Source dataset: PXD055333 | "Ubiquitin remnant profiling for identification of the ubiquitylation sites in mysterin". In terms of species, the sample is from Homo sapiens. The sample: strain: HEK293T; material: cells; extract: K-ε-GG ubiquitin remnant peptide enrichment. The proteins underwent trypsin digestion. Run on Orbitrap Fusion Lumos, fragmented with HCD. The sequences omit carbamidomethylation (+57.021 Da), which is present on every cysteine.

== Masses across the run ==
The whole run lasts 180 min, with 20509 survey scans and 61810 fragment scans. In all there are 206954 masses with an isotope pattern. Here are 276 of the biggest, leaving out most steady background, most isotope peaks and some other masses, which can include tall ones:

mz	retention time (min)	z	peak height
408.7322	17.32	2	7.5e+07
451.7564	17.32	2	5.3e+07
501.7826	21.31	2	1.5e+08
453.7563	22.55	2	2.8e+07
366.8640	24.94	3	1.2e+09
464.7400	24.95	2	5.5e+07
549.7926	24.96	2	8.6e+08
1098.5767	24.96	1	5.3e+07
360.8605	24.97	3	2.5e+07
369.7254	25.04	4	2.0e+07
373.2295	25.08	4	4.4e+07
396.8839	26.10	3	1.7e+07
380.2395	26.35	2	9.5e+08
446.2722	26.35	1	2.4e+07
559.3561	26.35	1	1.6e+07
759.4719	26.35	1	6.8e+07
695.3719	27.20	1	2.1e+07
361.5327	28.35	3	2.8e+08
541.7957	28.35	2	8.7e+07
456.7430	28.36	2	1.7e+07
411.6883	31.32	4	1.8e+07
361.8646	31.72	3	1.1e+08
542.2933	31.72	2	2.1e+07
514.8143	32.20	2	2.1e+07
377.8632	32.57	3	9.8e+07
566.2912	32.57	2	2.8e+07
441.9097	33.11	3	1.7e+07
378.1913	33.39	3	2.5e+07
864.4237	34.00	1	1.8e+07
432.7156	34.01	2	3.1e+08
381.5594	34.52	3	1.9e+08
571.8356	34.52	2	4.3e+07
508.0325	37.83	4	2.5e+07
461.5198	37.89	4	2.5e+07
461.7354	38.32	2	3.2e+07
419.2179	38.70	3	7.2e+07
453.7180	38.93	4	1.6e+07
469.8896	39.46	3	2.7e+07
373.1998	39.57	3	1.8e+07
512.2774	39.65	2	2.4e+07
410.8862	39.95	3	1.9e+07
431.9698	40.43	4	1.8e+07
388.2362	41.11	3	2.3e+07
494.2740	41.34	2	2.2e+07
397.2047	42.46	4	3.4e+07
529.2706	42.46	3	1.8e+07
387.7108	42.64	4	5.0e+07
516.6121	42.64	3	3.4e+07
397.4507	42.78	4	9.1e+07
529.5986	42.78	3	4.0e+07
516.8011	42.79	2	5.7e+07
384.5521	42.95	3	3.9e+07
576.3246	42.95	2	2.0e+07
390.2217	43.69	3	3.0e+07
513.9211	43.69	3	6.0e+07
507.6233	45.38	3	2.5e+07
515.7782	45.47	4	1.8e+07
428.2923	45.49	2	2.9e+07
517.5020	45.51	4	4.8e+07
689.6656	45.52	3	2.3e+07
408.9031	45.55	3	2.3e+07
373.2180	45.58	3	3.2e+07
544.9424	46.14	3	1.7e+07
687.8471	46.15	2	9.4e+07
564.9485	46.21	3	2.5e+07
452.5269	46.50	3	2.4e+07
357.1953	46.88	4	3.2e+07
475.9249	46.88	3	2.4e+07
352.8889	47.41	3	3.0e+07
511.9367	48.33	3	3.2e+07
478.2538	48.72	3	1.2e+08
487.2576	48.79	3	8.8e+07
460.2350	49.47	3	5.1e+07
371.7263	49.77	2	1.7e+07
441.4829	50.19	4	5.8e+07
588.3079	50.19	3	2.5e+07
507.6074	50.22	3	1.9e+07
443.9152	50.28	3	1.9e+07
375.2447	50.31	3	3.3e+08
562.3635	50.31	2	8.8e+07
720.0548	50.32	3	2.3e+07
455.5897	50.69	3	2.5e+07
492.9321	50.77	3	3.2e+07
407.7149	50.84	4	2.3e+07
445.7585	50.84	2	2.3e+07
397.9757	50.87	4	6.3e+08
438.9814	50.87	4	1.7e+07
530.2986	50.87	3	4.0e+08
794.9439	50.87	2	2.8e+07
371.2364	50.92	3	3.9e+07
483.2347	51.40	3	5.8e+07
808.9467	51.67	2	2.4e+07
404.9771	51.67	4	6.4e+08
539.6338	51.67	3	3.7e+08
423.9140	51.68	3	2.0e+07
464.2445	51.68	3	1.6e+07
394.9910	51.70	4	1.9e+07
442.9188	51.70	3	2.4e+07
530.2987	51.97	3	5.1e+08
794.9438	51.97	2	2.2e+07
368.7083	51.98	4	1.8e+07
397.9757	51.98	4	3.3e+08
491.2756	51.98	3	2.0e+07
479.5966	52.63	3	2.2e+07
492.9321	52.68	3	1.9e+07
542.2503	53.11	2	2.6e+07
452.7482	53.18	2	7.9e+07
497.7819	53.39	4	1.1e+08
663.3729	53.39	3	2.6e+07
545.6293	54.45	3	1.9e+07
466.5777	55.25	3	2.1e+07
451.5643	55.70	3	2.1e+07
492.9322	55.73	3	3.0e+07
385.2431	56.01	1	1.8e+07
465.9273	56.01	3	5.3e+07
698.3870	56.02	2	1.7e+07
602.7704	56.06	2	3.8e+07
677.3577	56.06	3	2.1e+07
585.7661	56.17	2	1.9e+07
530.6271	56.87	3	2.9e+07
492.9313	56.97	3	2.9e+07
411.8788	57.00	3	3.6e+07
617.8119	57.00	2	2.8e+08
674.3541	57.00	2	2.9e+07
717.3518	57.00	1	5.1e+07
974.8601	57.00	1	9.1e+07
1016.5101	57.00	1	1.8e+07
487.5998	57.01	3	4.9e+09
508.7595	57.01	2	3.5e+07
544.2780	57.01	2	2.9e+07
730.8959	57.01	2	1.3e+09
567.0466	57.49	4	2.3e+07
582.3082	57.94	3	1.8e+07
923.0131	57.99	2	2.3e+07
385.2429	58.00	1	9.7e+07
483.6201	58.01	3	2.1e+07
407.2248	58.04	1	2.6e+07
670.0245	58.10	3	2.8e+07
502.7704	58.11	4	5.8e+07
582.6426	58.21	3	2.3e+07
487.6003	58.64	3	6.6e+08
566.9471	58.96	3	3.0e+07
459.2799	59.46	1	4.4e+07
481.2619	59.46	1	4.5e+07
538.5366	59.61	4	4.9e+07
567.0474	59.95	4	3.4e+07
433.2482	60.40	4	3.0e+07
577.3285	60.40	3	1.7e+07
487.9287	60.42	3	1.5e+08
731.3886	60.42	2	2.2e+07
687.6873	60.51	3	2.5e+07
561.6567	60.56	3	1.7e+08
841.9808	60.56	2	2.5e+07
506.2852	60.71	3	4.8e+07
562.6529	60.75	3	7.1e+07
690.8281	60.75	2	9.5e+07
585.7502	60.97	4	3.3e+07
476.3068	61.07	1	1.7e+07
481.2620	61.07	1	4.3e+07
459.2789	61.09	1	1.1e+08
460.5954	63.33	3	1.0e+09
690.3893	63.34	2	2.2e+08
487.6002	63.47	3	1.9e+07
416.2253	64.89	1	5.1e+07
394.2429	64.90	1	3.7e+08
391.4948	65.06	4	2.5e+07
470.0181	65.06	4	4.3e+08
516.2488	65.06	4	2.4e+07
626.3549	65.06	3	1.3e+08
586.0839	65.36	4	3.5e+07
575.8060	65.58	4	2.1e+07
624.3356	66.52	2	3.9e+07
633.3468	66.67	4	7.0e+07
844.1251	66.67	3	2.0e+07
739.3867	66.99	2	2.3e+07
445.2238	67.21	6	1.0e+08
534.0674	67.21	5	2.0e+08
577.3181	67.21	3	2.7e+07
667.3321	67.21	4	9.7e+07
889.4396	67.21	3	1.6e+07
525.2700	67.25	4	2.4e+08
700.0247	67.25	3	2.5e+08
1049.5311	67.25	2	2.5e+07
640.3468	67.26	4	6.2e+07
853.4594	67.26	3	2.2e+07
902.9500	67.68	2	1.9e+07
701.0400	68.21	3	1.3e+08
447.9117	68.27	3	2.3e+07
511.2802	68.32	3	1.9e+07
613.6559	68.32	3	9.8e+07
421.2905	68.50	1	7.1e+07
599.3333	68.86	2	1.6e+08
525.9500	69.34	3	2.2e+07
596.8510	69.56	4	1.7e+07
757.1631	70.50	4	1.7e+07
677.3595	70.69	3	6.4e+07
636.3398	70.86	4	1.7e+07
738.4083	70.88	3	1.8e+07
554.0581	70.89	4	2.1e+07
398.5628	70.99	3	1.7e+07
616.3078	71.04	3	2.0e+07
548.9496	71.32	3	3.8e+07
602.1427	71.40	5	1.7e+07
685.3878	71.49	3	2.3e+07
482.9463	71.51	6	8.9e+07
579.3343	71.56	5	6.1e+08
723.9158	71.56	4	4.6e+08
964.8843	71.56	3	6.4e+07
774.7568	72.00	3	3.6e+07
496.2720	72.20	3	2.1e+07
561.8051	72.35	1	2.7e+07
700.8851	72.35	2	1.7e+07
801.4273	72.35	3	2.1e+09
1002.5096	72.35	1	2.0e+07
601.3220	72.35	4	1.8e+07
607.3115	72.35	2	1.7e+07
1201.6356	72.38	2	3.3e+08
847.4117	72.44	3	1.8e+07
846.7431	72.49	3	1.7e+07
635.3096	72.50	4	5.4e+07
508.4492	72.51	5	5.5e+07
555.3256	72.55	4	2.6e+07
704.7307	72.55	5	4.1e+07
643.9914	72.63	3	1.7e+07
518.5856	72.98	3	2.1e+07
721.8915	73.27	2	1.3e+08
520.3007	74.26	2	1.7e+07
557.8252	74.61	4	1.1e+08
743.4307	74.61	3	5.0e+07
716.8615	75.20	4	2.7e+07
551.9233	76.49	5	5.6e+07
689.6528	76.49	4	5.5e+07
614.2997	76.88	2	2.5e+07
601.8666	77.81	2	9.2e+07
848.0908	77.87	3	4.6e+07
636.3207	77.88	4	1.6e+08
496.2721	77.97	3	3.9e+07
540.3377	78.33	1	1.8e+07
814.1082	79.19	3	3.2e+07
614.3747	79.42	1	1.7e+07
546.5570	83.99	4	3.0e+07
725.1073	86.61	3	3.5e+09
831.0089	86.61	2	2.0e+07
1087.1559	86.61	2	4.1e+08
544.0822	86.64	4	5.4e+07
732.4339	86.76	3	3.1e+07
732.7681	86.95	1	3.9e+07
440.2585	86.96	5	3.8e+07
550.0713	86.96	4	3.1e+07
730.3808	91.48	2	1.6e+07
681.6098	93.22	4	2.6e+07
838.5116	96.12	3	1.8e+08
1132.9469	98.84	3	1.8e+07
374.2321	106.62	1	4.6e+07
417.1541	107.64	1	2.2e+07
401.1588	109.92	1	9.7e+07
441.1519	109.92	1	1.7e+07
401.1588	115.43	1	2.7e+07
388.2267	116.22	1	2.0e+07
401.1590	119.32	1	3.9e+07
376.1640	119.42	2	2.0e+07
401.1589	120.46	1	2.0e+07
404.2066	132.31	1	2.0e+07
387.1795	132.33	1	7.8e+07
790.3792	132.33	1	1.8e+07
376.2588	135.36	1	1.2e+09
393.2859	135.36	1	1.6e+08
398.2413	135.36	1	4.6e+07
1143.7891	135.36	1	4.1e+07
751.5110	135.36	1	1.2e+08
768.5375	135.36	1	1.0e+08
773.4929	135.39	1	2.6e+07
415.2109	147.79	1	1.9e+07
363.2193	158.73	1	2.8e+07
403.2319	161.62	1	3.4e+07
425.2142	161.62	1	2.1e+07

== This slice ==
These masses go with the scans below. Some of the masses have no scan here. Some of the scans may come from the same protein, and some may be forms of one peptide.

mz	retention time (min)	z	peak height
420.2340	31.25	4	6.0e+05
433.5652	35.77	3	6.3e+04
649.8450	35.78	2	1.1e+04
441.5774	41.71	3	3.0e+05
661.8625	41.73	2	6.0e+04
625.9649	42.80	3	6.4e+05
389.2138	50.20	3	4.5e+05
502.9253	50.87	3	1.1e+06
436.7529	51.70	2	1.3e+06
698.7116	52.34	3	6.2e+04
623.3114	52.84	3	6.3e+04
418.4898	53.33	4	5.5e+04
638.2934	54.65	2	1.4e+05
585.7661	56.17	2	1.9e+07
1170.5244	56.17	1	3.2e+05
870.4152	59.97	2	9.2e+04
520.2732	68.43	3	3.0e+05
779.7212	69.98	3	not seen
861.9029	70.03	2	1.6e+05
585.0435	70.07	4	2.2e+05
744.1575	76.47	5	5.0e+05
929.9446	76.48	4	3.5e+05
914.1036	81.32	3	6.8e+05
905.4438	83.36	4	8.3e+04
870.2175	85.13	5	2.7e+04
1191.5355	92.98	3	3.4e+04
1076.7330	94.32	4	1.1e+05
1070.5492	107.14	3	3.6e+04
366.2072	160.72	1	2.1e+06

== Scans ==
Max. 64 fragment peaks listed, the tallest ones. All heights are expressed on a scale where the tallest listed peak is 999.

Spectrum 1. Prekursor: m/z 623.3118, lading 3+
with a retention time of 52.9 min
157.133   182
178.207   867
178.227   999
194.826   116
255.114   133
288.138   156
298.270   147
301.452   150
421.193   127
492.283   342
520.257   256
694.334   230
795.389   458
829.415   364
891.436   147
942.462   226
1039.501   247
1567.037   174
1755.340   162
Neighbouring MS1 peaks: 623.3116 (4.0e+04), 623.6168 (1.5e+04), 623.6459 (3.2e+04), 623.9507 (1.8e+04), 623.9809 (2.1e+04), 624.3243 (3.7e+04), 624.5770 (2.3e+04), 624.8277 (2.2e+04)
Best match: K[GG]QTKNDPFTSDPFTK 0.45; KQTK[GG]NDPFTSDPFTK 0.45
The site of the modification is ambiguous.
Protein: Epidermal growth factor receptor substrate 15-like 1 (EPS15L1, Q9UBC2)
Annotated peaks for the leading candidate:
157.133   182 = ?
178.207   867 = ?
178.227   999 = ?
194.826   116 = ?
255.114   133 = ?
288.138   156 = ?
298.270   147 = ?
301.452   150 = ?
421.193   127 = ?
492.283   342 = y4+
520.257   256 = y9++
694.334   230 = y6+
795.389   458 = y7+
829.415   364 = b6+
891.436   147 = ?
942.462   226 = y8+
1039.501   247 = y9+
1567.037   174 = ?
1755.340   162 = ?

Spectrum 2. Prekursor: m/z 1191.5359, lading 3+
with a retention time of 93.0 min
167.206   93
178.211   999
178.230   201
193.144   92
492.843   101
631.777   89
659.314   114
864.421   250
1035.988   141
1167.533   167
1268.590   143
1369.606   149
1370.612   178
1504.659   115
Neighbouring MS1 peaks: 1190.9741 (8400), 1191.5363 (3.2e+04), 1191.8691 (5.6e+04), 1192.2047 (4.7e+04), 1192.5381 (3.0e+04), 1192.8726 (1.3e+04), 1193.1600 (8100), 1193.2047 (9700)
Best match: GADPFK[GG]GDPFQNDPFAEQQTTSTDPFGGDPFK 0.60; another sequence or form 0.40
Protein: Epidermal growth factor receptor substrate 15-like 1 (EPS15L1, Q9UBC2), if the peptide is right
Annotated peaks:
167.206   93 = ?
178.211   999 = ?
178.230   201 = ?
193.144   92 = ?
492.843   101 = ?
631.777   89 = ?
659.314   114 = internal PFK[GG]GD
864.421   250 = y8+
1035.988   141 = ?
1167.533   167 = y11+
1268.590   143 = y12+
1369.606   149 = y13+
1370.612   178 = b12-H2O+
1504.659   115 = ?

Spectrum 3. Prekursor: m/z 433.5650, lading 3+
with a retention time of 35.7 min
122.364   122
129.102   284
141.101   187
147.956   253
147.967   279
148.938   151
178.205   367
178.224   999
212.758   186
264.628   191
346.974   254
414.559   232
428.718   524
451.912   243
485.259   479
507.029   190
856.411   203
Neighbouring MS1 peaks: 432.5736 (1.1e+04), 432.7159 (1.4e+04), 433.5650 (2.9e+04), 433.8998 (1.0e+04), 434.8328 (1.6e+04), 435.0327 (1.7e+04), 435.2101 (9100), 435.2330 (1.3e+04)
Best match: SK[GG]LSQLHESR 0.90
Protein: Epidermal growth factor receptor substrate 15-like 1 (EPS15L1, Q9UBC2)
Annotated peaks:
122.364   122 = ?
129.102   284 = ?
141.101   187 = ?
147.956   253 = ?
147.967   279 = ?
148.938   151 = ?
178.205   367 = ?
178.224   999 = ?
212.758   186 = ?
264.628   191 = y4++
346.974   254 = ?
414.559   232 = ?
428.718   524 = y7++
451.912   243 = ?
485.259   479 = y8++
507.029   190 = ?
856.411   203 = y7+

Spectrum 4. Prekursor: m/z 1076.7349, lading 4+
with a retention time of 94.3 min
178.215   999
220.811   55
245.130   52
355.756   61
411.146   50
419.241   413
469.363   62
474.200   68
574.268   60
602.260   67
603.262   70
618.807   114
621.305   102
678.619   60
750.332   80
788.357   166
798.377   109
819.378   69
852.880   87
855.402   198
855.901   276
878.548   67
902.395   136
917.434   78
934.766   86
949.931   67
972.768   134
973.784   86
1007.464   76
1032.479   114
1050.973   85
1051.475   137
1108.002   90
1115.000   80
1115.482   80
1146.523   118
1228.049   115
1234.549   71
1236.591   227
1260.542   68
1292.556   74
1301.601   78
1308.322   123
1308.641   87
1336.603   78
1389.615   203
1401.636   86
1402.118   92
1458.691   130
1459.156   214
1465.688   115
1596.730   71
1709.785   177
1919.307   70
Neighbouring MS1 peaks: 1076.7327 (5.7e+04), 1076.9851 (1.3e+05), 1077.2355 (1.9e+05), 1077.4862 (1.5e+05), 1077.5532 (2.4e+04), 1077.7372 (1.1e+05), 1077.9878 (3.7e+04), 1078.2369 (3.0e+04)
Best match: GADPFKGDPFQNDPFAEQQTTSTDPFGGDPFK[GG]ESDPFR 0.90
Protein: Epidermal growth factor receptor substrate 15-like 1 (EPS15L1, Q9UBC2)
Annotated peaks:
178.215   999 = ?
220.811   55 = ?
245.130   52 = ?
355.756   61 = ?
411.146   50 = ?
419.241   413 = y3+
469.363   62 = ?
474.200   68 = internal NDPF
574.268   60 = ?
602.260   67 = internal PFQND
603.262   70 = ?
618.807   114 = y9++
621.305   102 = y5+
678.619   60 = ?
750.332   80 = y6+
788.357   166 = b8+
798.377   109 = ?
819.378   69 = ?
852.880   87 = b16++
855.402   198 = y14++
855.901   276 = y14++ M+1
878.548   67 = ?
902.395   136 = ?
917.434   78 = ?
934.766   86 = ?
949.931   67 = ?
972.768   134 = ?
973.784   86 = ?
1007.464   76 = ?
1032.479   114 = b10+
1050.973   85 = ?
1051.475   137 = ?
1108.002   90 = y19++
1115.000   80 = ?
1115.482   80 = ?
1146.523   118 = b21++
1228.049   115 = ?
1234.549   71 = ?
1236.591   227 = y9+
1260.542   68 = ?
1292.556   74 = ?
1301.601   78 = ?
1308.322   123 = ?
1308.641   87 = ?
1336.603   78 = ?
1389.615   203 = b13+
1401.636   86 = ?
1402.118   92 = ?
1458.691   130 = ?
1459.156   214 = ?
1465.688   115 = y12+
1596.730   71 = ?
1709.785   177 = y14+
1919.307   70 = ?

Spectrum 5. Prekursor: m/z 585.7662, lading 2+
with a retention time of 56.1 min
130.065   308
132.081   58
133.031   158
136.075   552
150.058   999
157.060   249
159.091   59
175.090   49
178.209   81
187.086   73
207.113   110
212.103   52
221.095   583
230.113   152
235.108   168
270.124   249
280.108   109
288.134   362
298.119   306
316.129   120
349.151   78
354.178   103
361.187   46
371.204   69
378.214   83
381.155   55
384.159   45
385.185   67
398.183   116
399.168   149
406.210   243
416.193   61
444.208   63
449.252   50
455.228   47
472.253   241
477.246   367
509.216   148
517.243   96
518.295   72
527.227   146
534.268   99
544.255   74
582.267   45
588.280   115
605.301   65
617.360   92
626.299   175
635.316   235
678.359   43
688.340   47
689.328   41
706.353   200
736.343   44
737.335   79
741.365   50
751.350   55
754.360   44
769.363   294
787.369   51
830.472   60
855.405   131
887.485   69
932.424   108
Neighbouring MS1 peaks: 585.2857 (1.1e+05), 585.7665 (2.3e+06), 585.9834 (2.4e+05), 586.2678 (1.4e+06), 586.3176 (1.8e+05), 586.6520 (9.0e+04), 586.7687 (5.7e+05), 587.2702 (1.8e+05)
Best match: EWTQK[GG]YAM 0.99
Protein: Ubiquitin-conjugating enzyme E2 D2 (UBE2D2, P62837) (or a close relative)
Annotated peaks:
130.065   308 = ?
132.081   58 = ?
133.031   158 = ?
136.075   552 = immonium Y
150.058   999 = y1+
157.060   249 = ?
159.091   59 = immonium W
175.090   49 = ?
178.209   81 = ?
187.086   73 = ?
207.113   110 = internal YA-CO
212.103   52 = internal TQ-H2O
221.095   583 = y2+
230.113   152 = internal TQ
235.108   168 = internal YA
270.124   249 = ?
280.108   109 = ?
288.134   362 = a2+
298.119   306 = b2-H2O+
316.129   120 = b2+
349.151   78 = ?
354.178   103 = ?
361.187   46 = ?
371.204   69 = internal QK[GG]
378.214   83 = internal K[GG]Y-CO
381.155   55 = ?
384.159   45 = y3+
385.185   67 = b5-H2O++
398.183   116 = internal WTQ-H2O
399.168   149 = b3-H2O+
406.210   243 = internal K[GG]Y
416.193   61 = internal WTQ
444.208   63 = ?
449.252   50 = ?
455.228   47 = ?
472.253   241 = internal TQK[GG]
477.246   367 = internal K[GG]YA
509.216   148 = ?
517.243   96 = ?
518.295   72 = ?
527.227   146 = b4-H2O+
534.268   99 = internal QK[GG]Y
544.255   74 = ?
582.267   45 = ?
588.280   115 = ?
605.301   65 = internal QK[GG]YA
617.360   92 = ?
626.299   175 = y4+
635.316   235 = internal TQK[GG]Y
678.359   43 = ?
688.340   47 = ?
689.328   41 = ?
706.353   200 = ?
736.343   44 = ?
737.335   79 = y5-NH3+
741.365   50 = ?
751.350   55 = ?
754.360   44 = y5+
769.363   294 = b5-H2O+
787.369   51 = b5+
830.472   60 = ?
855.405   131 = y6+
887.485   69 = ?
932.424   108 = b6-H2O+

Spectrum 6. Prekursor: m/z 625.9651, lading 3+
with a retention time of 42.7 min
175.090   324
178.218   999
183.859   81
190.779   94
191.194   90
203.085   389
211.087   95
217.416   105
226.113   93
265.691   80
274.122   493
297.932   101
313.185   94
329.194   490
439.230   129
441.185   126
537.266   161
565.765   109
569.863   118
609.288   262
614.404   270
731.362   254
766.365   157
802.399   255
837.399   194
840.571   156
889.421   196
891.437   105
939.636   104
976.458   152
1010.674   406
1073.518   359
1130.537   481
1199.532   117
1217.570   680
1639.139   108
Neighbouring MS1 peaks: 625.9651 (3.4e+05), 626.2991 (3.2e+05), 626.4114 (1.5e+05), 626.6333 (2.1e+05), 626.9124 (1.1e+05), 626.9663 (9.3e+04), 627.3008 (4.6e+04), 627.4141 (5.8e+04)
Best match: MAAAGGTVSGPSSACK[GG]PGR 0.99
Protein: E3 ubiquitin-protein ligase HECTD1 (HECTD1, Q9ULT8)
Annotated peaks:
175.090   324 = a2+
178.218   999 = ?
183.859   81 = ?
190.779   94 = ?
191.194   90 = ?
203.085   389 = b2+
211.087   95 = ?
217.416   105 = ?
226.113   93 = ?
265.691   80 = ?
274.122   493 = b3+
297.932   101 = ?
313.185   94 = ?
329.194   490 = y3+
439.230   129 = ?
441.185   126 = b6-H2O+
537.266   161 = y9++
565.765   109 = y10++
569.863   118 = ?
609.288   262 = y11++
614.404   270 = ?
731.362   254 = y5+
766.365   157 = y15++
802.399   255 = y6+
837.399   194 = y17++
840.571   156 = ?
889.421   196 = y7+
891.437   105 = ?
939.636   104 = ?
976.458   152 = y8+
1010.674   406 = ?
1073.518   359 = y9+
1130.537   481 = y10+
1199.532   117 = ?
1217.570   680 = y11+
1639.139   108 = ?

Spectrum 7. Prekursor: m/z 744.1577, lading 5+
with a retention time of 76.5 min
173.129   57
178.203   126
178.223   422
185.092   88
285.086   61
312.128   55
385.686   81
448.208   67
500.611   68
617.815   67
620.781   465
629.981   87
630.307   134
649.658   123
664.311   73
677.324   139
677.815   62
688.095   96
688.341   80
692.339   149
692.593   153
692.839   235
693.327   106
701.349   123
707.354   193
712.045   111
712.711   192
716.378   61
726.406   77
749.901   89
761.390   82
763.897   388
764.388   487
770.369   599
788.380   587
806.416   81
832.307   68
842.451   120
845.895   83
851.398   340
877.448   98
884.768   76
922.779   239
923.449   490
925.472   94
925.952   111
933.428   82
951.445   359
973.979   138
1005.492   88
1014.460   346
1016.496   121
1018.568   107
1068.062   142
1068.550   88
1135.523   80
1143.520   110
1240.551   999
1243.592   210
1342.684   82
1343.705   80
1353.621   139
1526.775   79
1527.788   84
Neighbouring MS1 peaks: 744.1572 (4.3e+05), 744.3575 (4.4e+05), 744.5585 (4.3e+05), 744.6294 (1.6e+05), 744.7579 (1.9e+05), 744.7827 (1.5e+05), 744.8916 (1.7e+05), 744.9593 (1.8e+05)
Best match: KVDATDASYPSVNTCVHYLK[GG]LPEYSSEEIMR 0.90
Protein: E3 ubiquitin-protein ligase HECTD1 (HECTD1, Q9ULT8)
Annotated peaks:
173.129   57 = ?
178.203   126 = ?
178.223   422 = ?
185.092   88 = internal PS
285.086   61 = ?
312.128   55 = ?
385.686   81 = b8-H2O++
448.208   67 = ?
500.611   68 = ?
617.815   67 = ?
620.781   465 = y10++
629.981   87 = ?
630.307   134 = b6+
649.658   123 = ?
664.311   73 = ?
677.324   139 = y5+
677.815   62 = ?
688.095   96 = ?
688.341   80 = ?
692.339   149 = ?
692.593   153 = ?
692.839   235 = ?
693.327   106 = ?
701.349   123 = b7+
707.354   193 = ?
712.045   111 = ?
712.711   192 = ?
716.378   61 = ?
726.406   77 = ?
749.901   89 = ?
761.390   82 = ?
763.897   388 = ?
764.388   487 = ?
770.369   599 = b8-H2O+
788.380   587 = b8+
806.416   81 = ?
832.307   68 = ?
842.451   120 = ?
845.895   83 = b16-H2O++
851.398   340 = y7+
877.448   98 = ?
884.768   76 = ?
922.779   239 = y22+++
923.449   490 = a9+
925.472   94 = ?
925.952   111 = ?
933.428   82 = b9-H2O+
951.445   359 = b9+
973.979   138 = ?
1005.492   88 = ?
1014.460   346 = y8+
1016.496   121 = ?
1018.568   107 = ?
1068.062   142 = ?
1068.550   88 = ?
1135.523   80 = b11+
1143.520   110 = y9+
1240.551   999 = y10+
1243.592   210 = ?
1342.684   82 = ?
1343.705   80 = ?
1353.621   139 = y11+
1526.775   79 = ?
1527.788   84 = ?

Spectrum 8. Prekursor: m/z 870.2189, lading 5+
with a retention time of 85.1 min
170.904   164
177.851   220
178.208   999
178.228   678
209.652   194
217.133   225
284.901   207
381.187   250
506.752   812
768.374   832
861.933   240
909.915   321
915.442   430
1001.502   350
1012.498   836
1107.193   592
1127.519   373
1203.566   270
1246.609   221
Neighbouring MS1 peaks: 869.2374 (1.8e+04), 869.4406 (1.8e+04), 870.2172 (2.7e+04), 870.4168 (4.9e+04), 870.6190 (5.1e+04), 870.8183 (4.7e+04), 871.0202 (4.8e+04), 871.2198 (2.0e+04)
Best match: QTK[GG]NDPFTSDPFTKNPSLPSKLDPFESSDPFSSSSVSSK 0.20; QTKNDPFTSDPFTKNPSLPSK[GG]LDPFESSDPFSSSSVSSK 0.20; QTKNDPFTSDPFTK[GG]NPSLPSKLDPFESSDPFSSSSVSSK 0.15; another sequence or form 0.45
The site of the modification is ambiguous.
Protein: Epidermal growth factor receptor substrate 15-like 1 (EPS15L1, Q9UBC2), if the peptide is right
Annotated peaks for the leading candidate:
170.904   164 = ?
177.851   220 = ?
178.208   999 = ?
178.228   678 = ?
209.652   194 = ?
217.133   225 = ?
284.901   207 = ?
381.187   250 = ?
506.752   812 = y10++
768.374   832 = y8+
861.933   240 = ?
909.915   321 = b15-NH3++
915.442   430 = y9+
1001.502   350 = y28+++
1012.498   836 = y10+
1107.193   592 = ?
1127.519   373 = y11+
1203.566   270 = ?
1246.609   221 = ?

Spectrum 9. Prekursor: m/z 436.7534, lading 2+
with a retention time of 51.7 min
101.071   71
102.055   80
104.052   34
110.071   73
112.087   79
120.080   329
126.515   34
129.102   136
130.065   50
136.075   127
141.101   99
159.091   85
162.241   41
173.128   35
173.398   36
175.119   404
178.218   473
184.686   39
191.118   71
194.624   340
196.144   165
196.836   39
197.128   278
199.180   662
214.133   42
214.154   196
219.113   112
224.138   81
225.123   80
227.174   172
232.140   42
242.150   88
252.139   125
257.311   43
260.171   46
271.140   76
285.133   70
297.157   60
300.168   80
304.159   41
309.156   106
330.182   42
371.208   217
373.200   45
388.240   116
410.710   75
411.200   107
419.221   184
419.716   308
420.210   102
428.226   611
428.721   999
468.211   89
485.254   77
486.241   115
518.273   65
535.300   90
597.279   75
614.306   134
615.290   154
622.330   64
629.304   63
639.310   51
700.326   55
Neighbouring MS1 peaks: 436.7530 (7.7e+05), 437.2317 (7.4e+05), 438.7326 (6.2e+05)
Best match: not identified

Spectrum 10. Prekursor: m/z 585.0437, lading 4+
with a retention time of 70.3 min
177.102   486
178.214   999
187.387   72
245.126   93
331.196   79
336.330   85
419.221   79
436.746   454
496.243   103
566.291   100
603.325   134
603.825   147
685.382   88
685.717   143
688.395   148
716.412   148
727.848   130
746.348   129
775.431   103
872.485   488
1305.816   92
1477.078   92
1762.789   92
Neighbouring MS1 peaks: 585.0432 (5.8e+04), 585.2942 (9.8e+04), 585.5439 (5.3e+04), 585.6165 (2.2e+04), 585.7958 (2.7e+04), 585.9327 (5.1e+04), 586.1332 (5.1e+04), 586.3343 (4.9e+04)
Best match: GFGDPFSGK[GG]DPFVPSSAAKPSK 0.60; another sequence or form 0.40
Protein: Epidermal growth factor receptor substrate 15-like 1 (EPS15L1, Q9UBC2), if the peptide is right
Annotated peaks:
177.102   486 = a2+
178.214   999 = ?
187.387   72 = ?
245.126   93 = ?
331.196   79 = y3+
336.330   85 = ?
419.221   79 = ?
436.746   454 = y9++
496.243   103 = ?
566.291   100 = ?
603.325   134 = ?
603.825   147 = ?
685.382   88 = ?
685.717   143 = ?
688.395   148 = y7+
716.412   148 = ?
727.848   130 = ?
746.348   129 = internal PFSGK[GG]D
775.431   103 = y8+
872.485   488 = y9+
1305.816   92 = ?
1477.078   92 = ?
1762.789   92 = ?

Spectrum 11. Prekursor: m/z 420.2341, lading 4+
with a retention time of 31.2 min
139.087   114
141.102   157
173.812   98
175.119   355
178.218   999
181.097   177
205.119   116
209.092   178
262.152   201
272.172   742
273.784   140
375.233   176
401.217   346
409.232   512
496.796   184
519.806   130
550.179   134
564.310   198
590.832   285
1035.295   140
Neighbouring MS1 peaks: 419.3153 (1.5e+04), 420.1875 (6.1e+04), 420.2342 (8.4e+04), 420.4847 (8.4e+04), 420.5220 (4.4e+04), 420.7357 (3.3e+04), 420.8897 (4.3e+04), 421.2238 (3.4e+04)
Best match: K[GG]SAPSTGGVK[GG]KPHR 0.25; K[GG]SAPSTGGVKK[GG]PHR 0.10; another sequence or form 0.65
The site of the modification is ambiguous.
Protein: Histone H3.3 (H3-3A, P84243), if the peptide is right
Annotated peaks for the leading candidate:
139.087   114 = ?
141.102   157 = ?
173.812   98 = ?
175.119   355 = y1+
178.218   999 = ?
181.097   177 = ?
205.119   116 = y3++
209.092   178 = ?
262.152   201 = ?
272.172   742 = ?
273.784   140 = ?
375.233   176 = ?
401.217   346 = b3+
409.232   512 = y3+
496.796   184 = y8++
519.806   130 = ?
550.179   134 = ?
564.310   198 = ?
590.832   285 = y10++
1035.295   140 = ?

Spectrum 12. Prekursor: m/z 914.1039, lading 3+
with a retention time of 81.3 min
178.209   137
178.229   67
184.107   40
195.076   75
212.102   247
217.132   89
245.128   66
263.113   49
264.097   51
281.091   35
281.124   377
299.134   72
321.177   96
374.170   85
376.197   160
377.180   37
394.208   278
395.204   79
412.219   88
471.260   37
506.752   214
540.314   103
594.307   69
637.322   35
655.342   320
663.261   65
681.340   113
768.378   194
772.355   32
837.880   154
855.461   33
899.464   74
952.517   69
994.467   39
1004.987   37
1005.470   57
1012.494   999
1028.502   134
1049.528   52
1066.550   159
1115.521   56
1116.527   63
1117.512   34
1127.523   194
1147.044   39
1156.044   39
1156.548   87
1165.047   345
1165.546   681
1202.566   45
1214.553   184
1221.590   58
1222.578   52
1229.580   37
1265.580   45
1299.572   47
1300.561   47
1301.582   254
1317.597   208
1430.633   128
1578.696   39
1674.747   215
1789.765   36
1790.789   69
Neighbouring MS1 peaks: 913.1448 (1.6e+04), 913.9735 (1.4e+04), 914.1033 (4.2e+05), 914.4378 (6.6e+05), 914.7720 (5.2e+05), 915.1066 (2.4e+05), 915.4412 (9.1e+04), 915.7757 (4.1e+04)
Best match: NPSLPSK[GG]LDPFESSDPFSSSSVSSK 0.99
Protein: Epidermal growth factor receptor substrate 15-like 1 (EPS15L1, Q9UBC2)
Annotated peaks:
178.209   137 = ?
178.229   67 = ?
184.107   40 = a2+
195.076   75 = b2-NH3+
212.102   247 = b2+
217.132   89 = internal PF-CO
245.128   66 = internal PF
263.113   49 = ?
264.097   51 = ?
281.091   35 = ?
281.124   377 = b3-H2O+
299.134   72 = b3+
321.177   96 = y3+
374.170   85 = internal PFE
376.197   160 = ?
377.180   37 = ?
394.208   278 = b4-H2O+
395.204   79 = ?
412.219   88 = b4+
471.260   37 = internal K[GG]LD
506.752   214 = y10++
540.314   103 = internal LPSK[GG]
594.307   69 = y6+
637.322   35 = ?
655.342   320 = internal PSK[GG]LD
663.261   65 = internal PFESSD
681.340   113 = y7+
768.378   194 = y8+
772.355   32 = ?
837.880   154 = y16++
855.461   33 = ?
899.464   74 = ?
952.517   69 = ?
994.467   39 = ?
1004.987   37 = ?
1005.470   57 = ?
1012.494   999 = y10+
1028.502   134 = ?
1049.528   52 = b9-NH3+
1066.550   159 = b9+
1115.521   56 = ?
1116.527   63 = y20++
1117.512   34 = b20++
1127.523   194 = y11+
1147.044   39 = ?
1156.044   39 = y21-H2O++
1156.548   87 = y21-NH3++
1165.047   345 = y21++
1165.546   681 = y21++ M+1
1202.566   45 = ?
1214.553   184 = y12+
1221.590   58 = y22++
1222.578   52 = ?
1229.580   37 = ?
1265.580   45 = ?
1299.572   47 = ?
1300.561   47 = ?
1301.582   254 = y13+
1317.597   208 = ?
1430.633   128 = y14+
1578.696   39 = ?
1674.747   215 = y16+
1789.765   36 = y17+
1790.789   69 = ?

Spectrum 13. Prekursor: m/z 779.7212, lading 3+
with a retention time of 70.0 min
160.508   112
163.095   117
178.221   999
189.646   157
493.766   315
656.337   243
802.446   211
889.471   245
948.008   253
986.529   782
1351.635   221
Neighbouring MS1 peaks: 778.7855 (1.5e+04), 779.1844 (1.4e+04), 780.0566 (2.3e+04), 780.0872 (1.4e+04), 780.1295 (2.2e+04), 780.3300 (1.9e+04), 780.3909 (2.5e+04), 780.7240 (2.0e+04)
Best match: GFGDPFSGKDPFVPSSAAK[GG]PSK 0.50; GFGDPFSGKDPFVPSSAAKPSK[GG] 0.10; another sequence or form 0.40
The site of the modification is ambiguous.
Protein: Epidermal growth factor receptor substrate 15-like 1 (EPS15L1, Q9UBC2), if the peptide is right
Annotated peaks for the leading candidate:
160.508   112 = ?
163.095   117 = ?
178.221   999 = ?
189.646   157 = ?
493.766   315 = y9++
656.337   243 = internal PSSAAK[GG]
802.446   211 = y7+
889.471   245 = y8+
948.008   253 = ?
986.529   782 = y9+
1351.635   221 = b13+

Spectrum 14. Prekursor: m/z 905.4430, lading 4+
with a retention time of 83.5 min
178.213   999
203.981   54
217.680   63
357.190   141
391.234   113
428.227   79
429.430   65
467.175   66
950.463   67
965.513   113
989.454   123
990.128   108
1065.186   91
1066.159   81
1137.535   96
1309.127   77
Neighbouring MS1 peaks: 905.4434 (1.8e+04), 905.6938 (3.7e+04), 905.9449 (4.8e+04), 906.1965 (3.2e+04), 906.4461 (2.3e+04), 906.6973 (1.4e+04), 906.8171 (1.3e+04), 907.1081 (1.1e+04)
Best match: NK[GG]ALLFSNNTQELHPDPFQTEDPFKSDPFK 0.60; another sequence or form 0.40
Protein: Epidermal growth factor receptor substrate 15-like 1 (EPS15L1, Q9UBC2), if the peptide is right
Annotated peaks:
178.213   999 = ?
203.981   54 = ?
217.680   63 = ?
357.190   141 = b2+
391.234   113 = y3+
428.227   79 = b3+
429.430   65 = ?
467.175   66 = ?
950.463   67 = ?
965.513   113 = y8+
989.454   123 = ?
990.128   108 = ?
1065.186   91 = ?
1066.159   81 = ?
1137.535   96 = y19++
1309.127   77 = y22++

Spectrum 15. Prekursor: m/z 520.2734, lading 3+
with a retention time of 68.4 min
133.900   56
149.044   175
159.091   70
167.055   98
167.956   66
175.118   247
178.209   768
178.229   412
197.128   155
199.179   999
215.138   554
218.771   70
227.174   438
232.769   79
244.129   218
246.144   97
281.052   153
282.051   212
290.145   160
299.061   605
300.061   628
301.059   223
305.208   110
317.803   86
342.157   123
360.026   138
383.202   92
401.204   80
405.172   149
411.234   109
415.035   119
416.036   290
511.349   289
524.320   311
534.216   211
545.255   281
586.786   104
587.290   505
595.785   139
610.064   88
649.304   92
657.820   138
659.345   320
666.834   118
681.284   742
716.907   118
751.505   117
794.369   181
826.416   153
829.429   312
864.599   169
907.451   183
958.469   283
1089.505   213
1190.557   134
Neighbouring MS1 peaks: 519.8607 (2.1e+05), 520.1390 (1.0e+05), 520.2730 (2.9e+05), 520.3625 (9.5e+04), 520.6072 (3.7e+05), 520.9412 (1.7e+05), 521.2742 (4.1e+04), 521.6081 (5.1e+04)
Best match: LLAATMEK[GG]GFHLN 0.99
Protein: E3 ubiquitin-protein ligase HECTD1 (HECTD1, Q9ULT8)
Annotated peaks:
133.900   56 = ?
149.044   175 = ?
159.091   70 = ?
167.055   98 = ?
167.956   66 = ?
175.118   247 = ?
178.209   768 = ?
178.229   412 = ?
197.128   155 = ?
199.179   999 = a2+
215.138   554 = ?
218.771   70 = ?
227.174   438 = b2+
232.769   79 = ?
244.129   218 = internal AAT
246.144   97 = y2+
281.052   153 = ?
282.051   212 = ?
290.145   160 = ?
299.061   605 = ?
300.061   628 = ?
301.059   223 = ?
305.208   110 = ?
317.803   86 = ?
342.157   123 = internal GFH
360.026   138 = ?
383.202   92 = y3+
401.204   80 = ?
405.172   149 = ?
411.234   109 = ?
415.035   119 = ?
416.036   290 = ?
511.349   289 = ?
524.320   311 = ?
534.216   211 = ?
545.255   281 = y8++
586.786   104 = ?
587.290   505 = y5+
595.785   139 = y9++
610.064   88 = ?
649.304   92 = ?
657.820   138 = y11-H2O++
659.345   320 = ?
666.834   118 = ?
681.284   742 = ?
716.907   118 = ?
751.505   117 = ?
794.369   181 = ?
826.416   153 = ?
829.429   312 = y6+
864.599   169 = ?
907.451   183 = ?
958.469   283 = y7+
1089.505   213 = y8+
1190.557   134 = y9+

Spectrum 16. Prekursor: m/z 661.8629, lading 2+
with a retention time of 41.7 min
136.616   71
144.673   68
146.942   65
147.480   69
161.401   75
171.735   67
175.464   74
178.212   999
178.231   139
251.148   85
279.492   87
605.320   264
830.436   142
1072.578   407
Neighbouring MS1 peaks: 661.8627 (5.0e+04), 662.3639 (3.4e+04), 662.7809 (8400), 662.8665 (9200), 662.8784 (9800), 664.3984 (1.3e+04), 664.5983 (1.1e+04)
Best match: IHK[GG]ELNDLAR 0.90
Protein: Ubiquitin-conjugating enzyme E2 D2 (UBE2D2, P62837)
Annotated peaks:
136.616   71 = ?
144.673   68 = ?
146.942   65 = ?
147.480   69 = ?
161.401   75 = ?
171.735   67 = ?
175.464   74 = ?
178.212   999 = ?
178.231   139 = ?
251.148   85 = b2+
279.492   87 = ?
605.320   264 = y9++
830.436   142 = y7+
1072.578   407 = y8+

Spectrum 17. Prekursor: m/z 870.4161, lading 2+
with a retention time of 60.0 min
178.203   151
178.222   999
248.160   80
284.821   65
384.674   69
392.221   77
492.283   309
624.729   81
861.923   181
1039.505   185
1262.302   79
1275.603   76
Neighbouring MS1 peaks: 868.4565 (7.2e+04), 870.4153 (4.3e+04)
Best match: QTK[GG]NDPFTSDPFTK 0.60; another sequence or form 0.40
Protein: Epidermal growth factor receptor substrate 15-like 1 (EPS15L1, Q9UBC2), if the peptide is right
Annotated peaks:
178.203   151 = ?
178.222   999 = ?
248.160   80 = y2+
284.821   65 = ?
384.674   69 = ?
392.221   77 = ?
492.283   309 = y4+
624.729   81 = ?
861.923   181 = ?
1039.505   185 = y9+
1262.302   79 = ?
1275.603   76 = ?

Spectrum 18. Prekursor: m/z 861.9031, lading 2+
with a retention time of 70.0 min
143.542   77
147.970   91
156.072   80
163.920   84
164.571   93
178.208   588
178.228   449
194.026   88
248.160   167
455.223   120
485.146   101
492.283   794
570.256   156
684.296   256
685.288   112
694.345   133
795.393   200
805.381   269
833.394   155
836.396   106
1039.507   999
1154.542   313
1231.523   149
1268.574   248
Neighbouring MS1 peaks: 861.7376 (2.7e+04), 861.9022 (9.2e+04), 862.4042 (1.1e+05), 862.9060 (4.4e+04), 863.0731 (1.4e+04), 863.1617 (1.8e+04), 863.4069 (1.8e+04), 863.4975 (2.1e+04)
Best match: [Gln->pyro-Glu]-QTK[GG]NDPFTSDPFTK 0.99
Protein: Epidermal growth factor receptor substrate 15-like 1 (EPS15L1, Q9UBC2)
Annotated peaks:
143.542   77 = ?
147.970   91 = ?
156.072   80 = ?
163.920   84 = ?
164.571   93 = ?
178.208   588 = ?
178.228   449 = ?
194.026   88 = ?
248.160   167 = y2+
455.223   120 = b3+
485.146   101 = ?
492.283   794 = y4+
570.256   156 = ?
684.296   256 = b5+
685.288   112 = ?
694.345   133 = y6+
795.393   200 = y7+
805.381   269 = ?
833.394   155 = ?
836.396   106 = ?
1039.507   999 = y9+
1154.542   313 = y10+
1231.523   149 = b10+
1268.574   248 = y11+

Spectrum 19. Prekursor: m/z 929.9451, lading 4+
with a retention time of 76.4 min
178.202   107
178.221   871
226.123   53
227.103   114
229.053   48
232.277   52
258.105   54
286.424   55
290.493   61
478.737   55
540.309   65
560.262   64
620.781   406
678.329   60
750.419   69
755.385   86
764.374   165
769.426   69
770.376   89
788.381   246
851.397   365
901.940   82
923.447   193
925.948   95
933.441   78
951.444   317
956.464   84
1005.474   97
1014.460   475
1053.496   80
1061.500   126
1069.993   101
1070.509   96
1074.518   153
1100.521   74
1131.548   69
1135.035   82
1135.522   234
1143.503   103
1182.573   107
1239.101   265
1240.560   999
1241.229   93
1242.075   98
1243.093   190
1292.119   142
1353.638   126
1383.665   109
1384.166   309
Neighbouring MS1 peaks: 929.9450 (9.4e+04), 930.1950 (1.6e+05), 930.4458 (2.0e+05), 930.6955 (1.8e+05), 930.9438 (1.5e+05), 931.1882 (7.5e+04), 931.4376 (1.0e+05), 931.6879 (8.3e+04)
Same neutral mass as scan 7, at another charge and at about the same time. Recurring here: scan 7's b9+, b11+, y7+, y8+, y9+, y10+, y10++ and y11+.
Best match: KVDATDASYPSVNTCVHYLK[GG]LPEYSSEEIMR 0.90
Protein: E3 ubiquitin-protein ligase HECTD1 (HECTD1, Q9ULT8)
Annotated peaks:
178.202   107 = ?
178.221   871 = ?
226.123   53 = ?
227.103   114 = internal PE
229.053   48 = ?
232.277   52 = ?
258.105   54 = ?
286.424   55 = ?
290.493   61 = ?
478.737   55 = ?
540.309   65 = ?
560.262   64 = ?
620.781   406 = y10++
678.329   60 = ?
750.419   69 = ?
755.385   86 = ?
764.374   165 = ?
769.426   69 = ?
770.376   89 = b8-H2O+
788.381   246 = b8+
851.397   365 = y7+
901.940   82 = ?
923.447   193 = a9+
925.948   95 = ?
933.441   78 = b9-H2O+
951.444   317 = b9+
956.464   84 = ?
1005.474   97 = ?
1014.460   475 = y8+
1053.496   80 = ?
1061.500   126 = b19++
1069.993   101 = ?
1070.509   96 = ?
1074.518   153 = ?
1100.521   74 = ?
1131.548   69 = ?
1135.035   82 = ?
1135.522   234 = b11+
1143.503   103 = y9+
1182.573   107 = b20++
1239.101   265 = b21++
1240.560   999 = y10+
1241.229   93 = ?
1242.075   98 = ?
1243.093   190 = ?
1292.119   142 = ?
1353.638   126 = y11+
1383.665   109 = y22++
1384.166   309 = y22++ M+1

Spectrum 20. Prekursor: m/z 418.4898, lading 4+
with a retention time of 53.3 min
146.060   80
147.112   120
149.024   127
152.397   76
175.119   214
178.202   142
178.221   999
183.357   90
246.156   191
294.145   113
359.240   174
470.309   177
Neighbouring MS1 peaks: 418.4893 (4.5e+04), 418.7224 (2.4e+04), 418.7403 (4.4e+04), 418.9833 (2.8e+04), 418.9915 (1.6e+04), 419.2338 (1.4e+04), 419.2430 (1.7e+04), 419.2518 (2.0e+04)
Best match: RVTIM[Oxidation]PK[GG]DIQLAR 0.90
Protein: Histone H3.3 (H3-3A, P84243) (or a close relative)
Annotated peaks:
146.060   80 = ?
147.112   120 = ?
149.024   127 = ?
152.397   76 = ?
175.119   214 = y1+
178.202   142 = ?
178.221   999 = ?
183.357   90 = ?
246.156   191 = y2+
294.145   113 = ?
359.240   174 = y3+
470.309   177 = b4+

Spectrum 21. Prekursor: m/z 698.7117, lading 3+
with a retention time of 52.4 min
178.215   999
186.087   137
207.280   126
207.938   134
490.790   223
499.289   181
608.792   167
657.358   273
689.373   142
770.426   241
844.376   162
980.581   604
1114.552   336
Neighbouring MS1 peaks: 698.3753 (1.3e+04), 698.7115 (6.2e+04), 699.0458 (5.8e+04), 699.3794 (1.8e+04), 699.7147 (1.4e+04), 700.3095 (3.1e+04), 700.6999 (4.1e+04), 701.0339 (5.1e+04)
Best match: GQVK[GG]PSTSSQPILSAPGPTK 0.90
Protein: E3 ubiquitin-protein ligase HECTD1 (HECTD1, Q9ULT8)
Annotated peaks:
178.215   999 = ?
186.087   137 = b2+
207.280   126 = ?
207.938   134 = ?
490.790   223 = y10++
499.289   181 = y5+
608.792   167 = ?
657.358   273 = y7+
689.373   142 = ?
770.426   241 = ?
844.376   162 = ?
980.581   604 = y10+
1114.552   336 = b10+

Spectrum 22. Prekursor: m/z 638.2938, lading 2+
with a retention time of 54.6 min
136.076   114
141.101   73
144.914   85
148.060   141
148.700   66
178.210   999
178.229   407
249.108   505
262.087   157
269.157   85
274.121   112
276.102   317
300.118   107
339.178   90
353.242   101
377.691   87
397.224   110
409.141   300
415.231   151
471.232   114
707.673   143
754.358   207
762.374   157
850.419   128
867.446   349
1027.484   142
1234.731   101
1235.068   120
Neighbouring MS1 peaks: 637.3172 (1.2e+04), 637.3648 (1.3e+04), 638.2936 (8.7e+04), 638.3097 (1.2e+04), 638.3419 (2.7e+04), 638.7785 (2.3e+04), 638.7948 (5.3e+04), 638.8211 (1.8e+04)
Best match: K[GG]NNPWLCTE 0.99
Protein: Septin-6 (SEPTIN6, Q14141)
Annotated peaks:
136.076   114 = ?
141.101   73 = ?
144.914   85 = ?
148.060   141 = y1+
148.700   66 = ?
178.210   999 = ?
178.229   407 = ?
249.108   505 = y2+
262.087   157 = ?
269.157   85 = ?
274.121   112 = ?
276.102   317 = ?
300.118   107 = ?
339.178   90 = b2-H2O+
353.242   101 = ?
377.691   87 = b5++
397.224   110 = internal PWL
409.141   300 = y3+
415.231   151 = ?
471.232   114 = b3+
707.673   143 = ?
754.358   207 = b5+
762.374   157 = ?
850.419   128 = b6-NH3+
867.446   349 = b6+
1027.484   142 = b7+
1234.731   101 = ?
1235.068   120 = ?

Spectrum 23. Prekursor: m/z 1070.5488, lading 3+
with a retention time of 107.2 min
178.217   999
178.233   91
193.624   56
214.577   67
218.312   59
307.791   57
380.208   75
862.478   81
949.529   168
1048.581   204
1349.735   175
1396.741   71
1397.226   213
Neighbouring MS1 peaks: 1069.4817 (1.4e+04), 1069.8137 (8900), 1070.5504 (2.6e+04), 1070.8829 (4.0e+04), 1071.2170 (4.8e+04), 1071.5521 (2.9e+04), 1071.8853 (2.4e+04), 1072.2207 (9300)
Best match: STTGAPSTTADSK[GG]LSNQVSTIVSLLSTLCR 0.60; another sequence or form 0.40
Protein: E3 ubiquitin-protein ligase HECTD1 (HECTD1, Q9ULT8), if the peptide is right
Annotated peaks:
178.217   999 = ?
178.233   91 = ?
193.624   56 = ?
214.577   67 = ?
218.312   59 = ?
307.791   57 = ?
380.208   75 = ?
862.478   81 = y7+
949.529   168 = y8+
1048.581   204 = y9+
1349.735   175 = y12+
1396.741   71 = y25++
1397.226   213 = ?

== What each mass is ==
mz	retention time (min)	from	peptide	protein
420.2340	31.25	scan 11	K[GG]SAPSTGGVK[GG]KPHR (only a guess)	H3-3A, if the peptide is right
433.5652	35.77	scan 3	SK[GG]LSQLHESR	EPS15L1
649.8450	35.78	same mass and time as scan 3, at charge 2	SK[GG]LSQLHESR	EPS15L1
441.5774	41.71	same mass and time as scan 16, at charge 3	IHK[GG]ELNDLAR	UBE2D2
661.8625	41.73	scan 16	IHK[GG]ELNDLAR	UBE2D2
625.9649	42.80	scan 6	MAAAGGTVSGPSSACK[GG]PGR	HECTD1
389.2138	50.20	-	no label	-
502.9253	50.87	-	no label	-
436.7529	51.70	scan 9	no label	-
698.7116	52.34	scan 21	GQVK[GG]PSTSSQPILSAPGPTK	HECTD1
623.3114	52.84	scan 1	K[GG]QTKNDPFTSDPFTK (site uncertain)	EPS15L1
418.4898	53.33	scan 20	RVTIM[Oxidation]PK[GG]DIQLAR	H3-3A (or a close relative)
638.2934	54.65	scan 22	K[GG]NNPWLCTE	SEPTIN6
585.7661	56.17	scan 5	EWTQK[GG]YAM	UBE2D2 (or a close relative)
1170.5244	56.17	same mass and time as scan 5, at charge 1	EWTQK[GG]YAM	UBE2D2 (or a close relative)
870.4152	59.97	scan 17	QTK[GG]NDPFTSDPFTK (uncertain)	EPS15L1, if the peptide is right
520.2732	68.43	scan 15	LLAATMEK[GG]GFHLN	HECTD1
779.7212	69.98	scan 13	GFGDPFSGKDPFVPSSAAK[GG]PSK (only a guess)	EPS15L1, if the peptide is right
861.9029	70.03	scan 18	[Gln->pyro-Glu]-QTK[GG]NDPFTSDPFTK	EPS15L1
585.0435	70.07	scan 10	GFGDPFSGK[GG]DPFVPSSAAKPSK (uncertain)	EPS15L1, if the peptide is right
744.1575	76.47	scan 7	KVDATDASYPSVNTCVHYLK[GG]LPEYSSEEIMR	HECTD1
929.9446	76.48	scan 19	KVDATDASYPSVNTCVHYLK[GG]LPEYSSEEIMR	HECTD1
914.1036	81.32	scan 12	NPSLPSK[GG]LDPFESSDPFSSSSVSSK	EPS15L1
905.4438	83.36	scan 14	NK[GG]ALLFSNNTQELHPDPFQTEDPFKSDPFK (uncertain)	EPS15L1, if the peptide is right
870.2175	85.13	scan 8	QTK[GG]NDPFTSDPFTKNPSLPSKLDPFESSDPFSSSSVSSK (only a guess)	EPS15L1, if the peptide is right
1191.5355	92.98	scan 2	GADPFK[GG]GDPFQNDPFAEQQTTSTDPFGGDPFK (uncertain)	EPS15L1, if the peptide is right
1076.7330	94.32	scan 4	GADPFKGDPFQNDPFAEQQTTSTDPFGGDPFK[GG]ESDPFR	EPS15L1
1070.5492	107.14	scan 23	STTGAPSTTADSK[GG]LSNQVSTIVSLLSTLCR (uncertain)	HECTD1, if the peptide is right
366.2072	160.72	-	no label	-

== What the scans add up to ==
- Scans 1, 3, 4, 12 and 18: 5 peptides of Epidermal growth factor receptor substrate 15-like 1 (EPS15L1, Q9UBC2). These scans cover residues 545-554, 633-670 and 680-719 of its 864 residues. Scans 2, 8, 10, 13, 14 and 17 may belong here too.
- Scans 5 and 16: 2 peptides of Ubiquitin-conjugating enzyme E2 D2 (UBE2D2, P62837). These scans cover residues 6-15 and 140-147 of its 147 residues. 1 of the peptides could also come from a close relative.
- Scans 6, 7, 15, 19 and 21: 4 peptides of E3 ubiquitin-protein ligase HECTD1 (HECTD1, Q9ULT8). These scans cover residues 240-258, 733-752, 2565-2595 and 2598-2610 of its 2610 residues. Scan 23 may belong here too.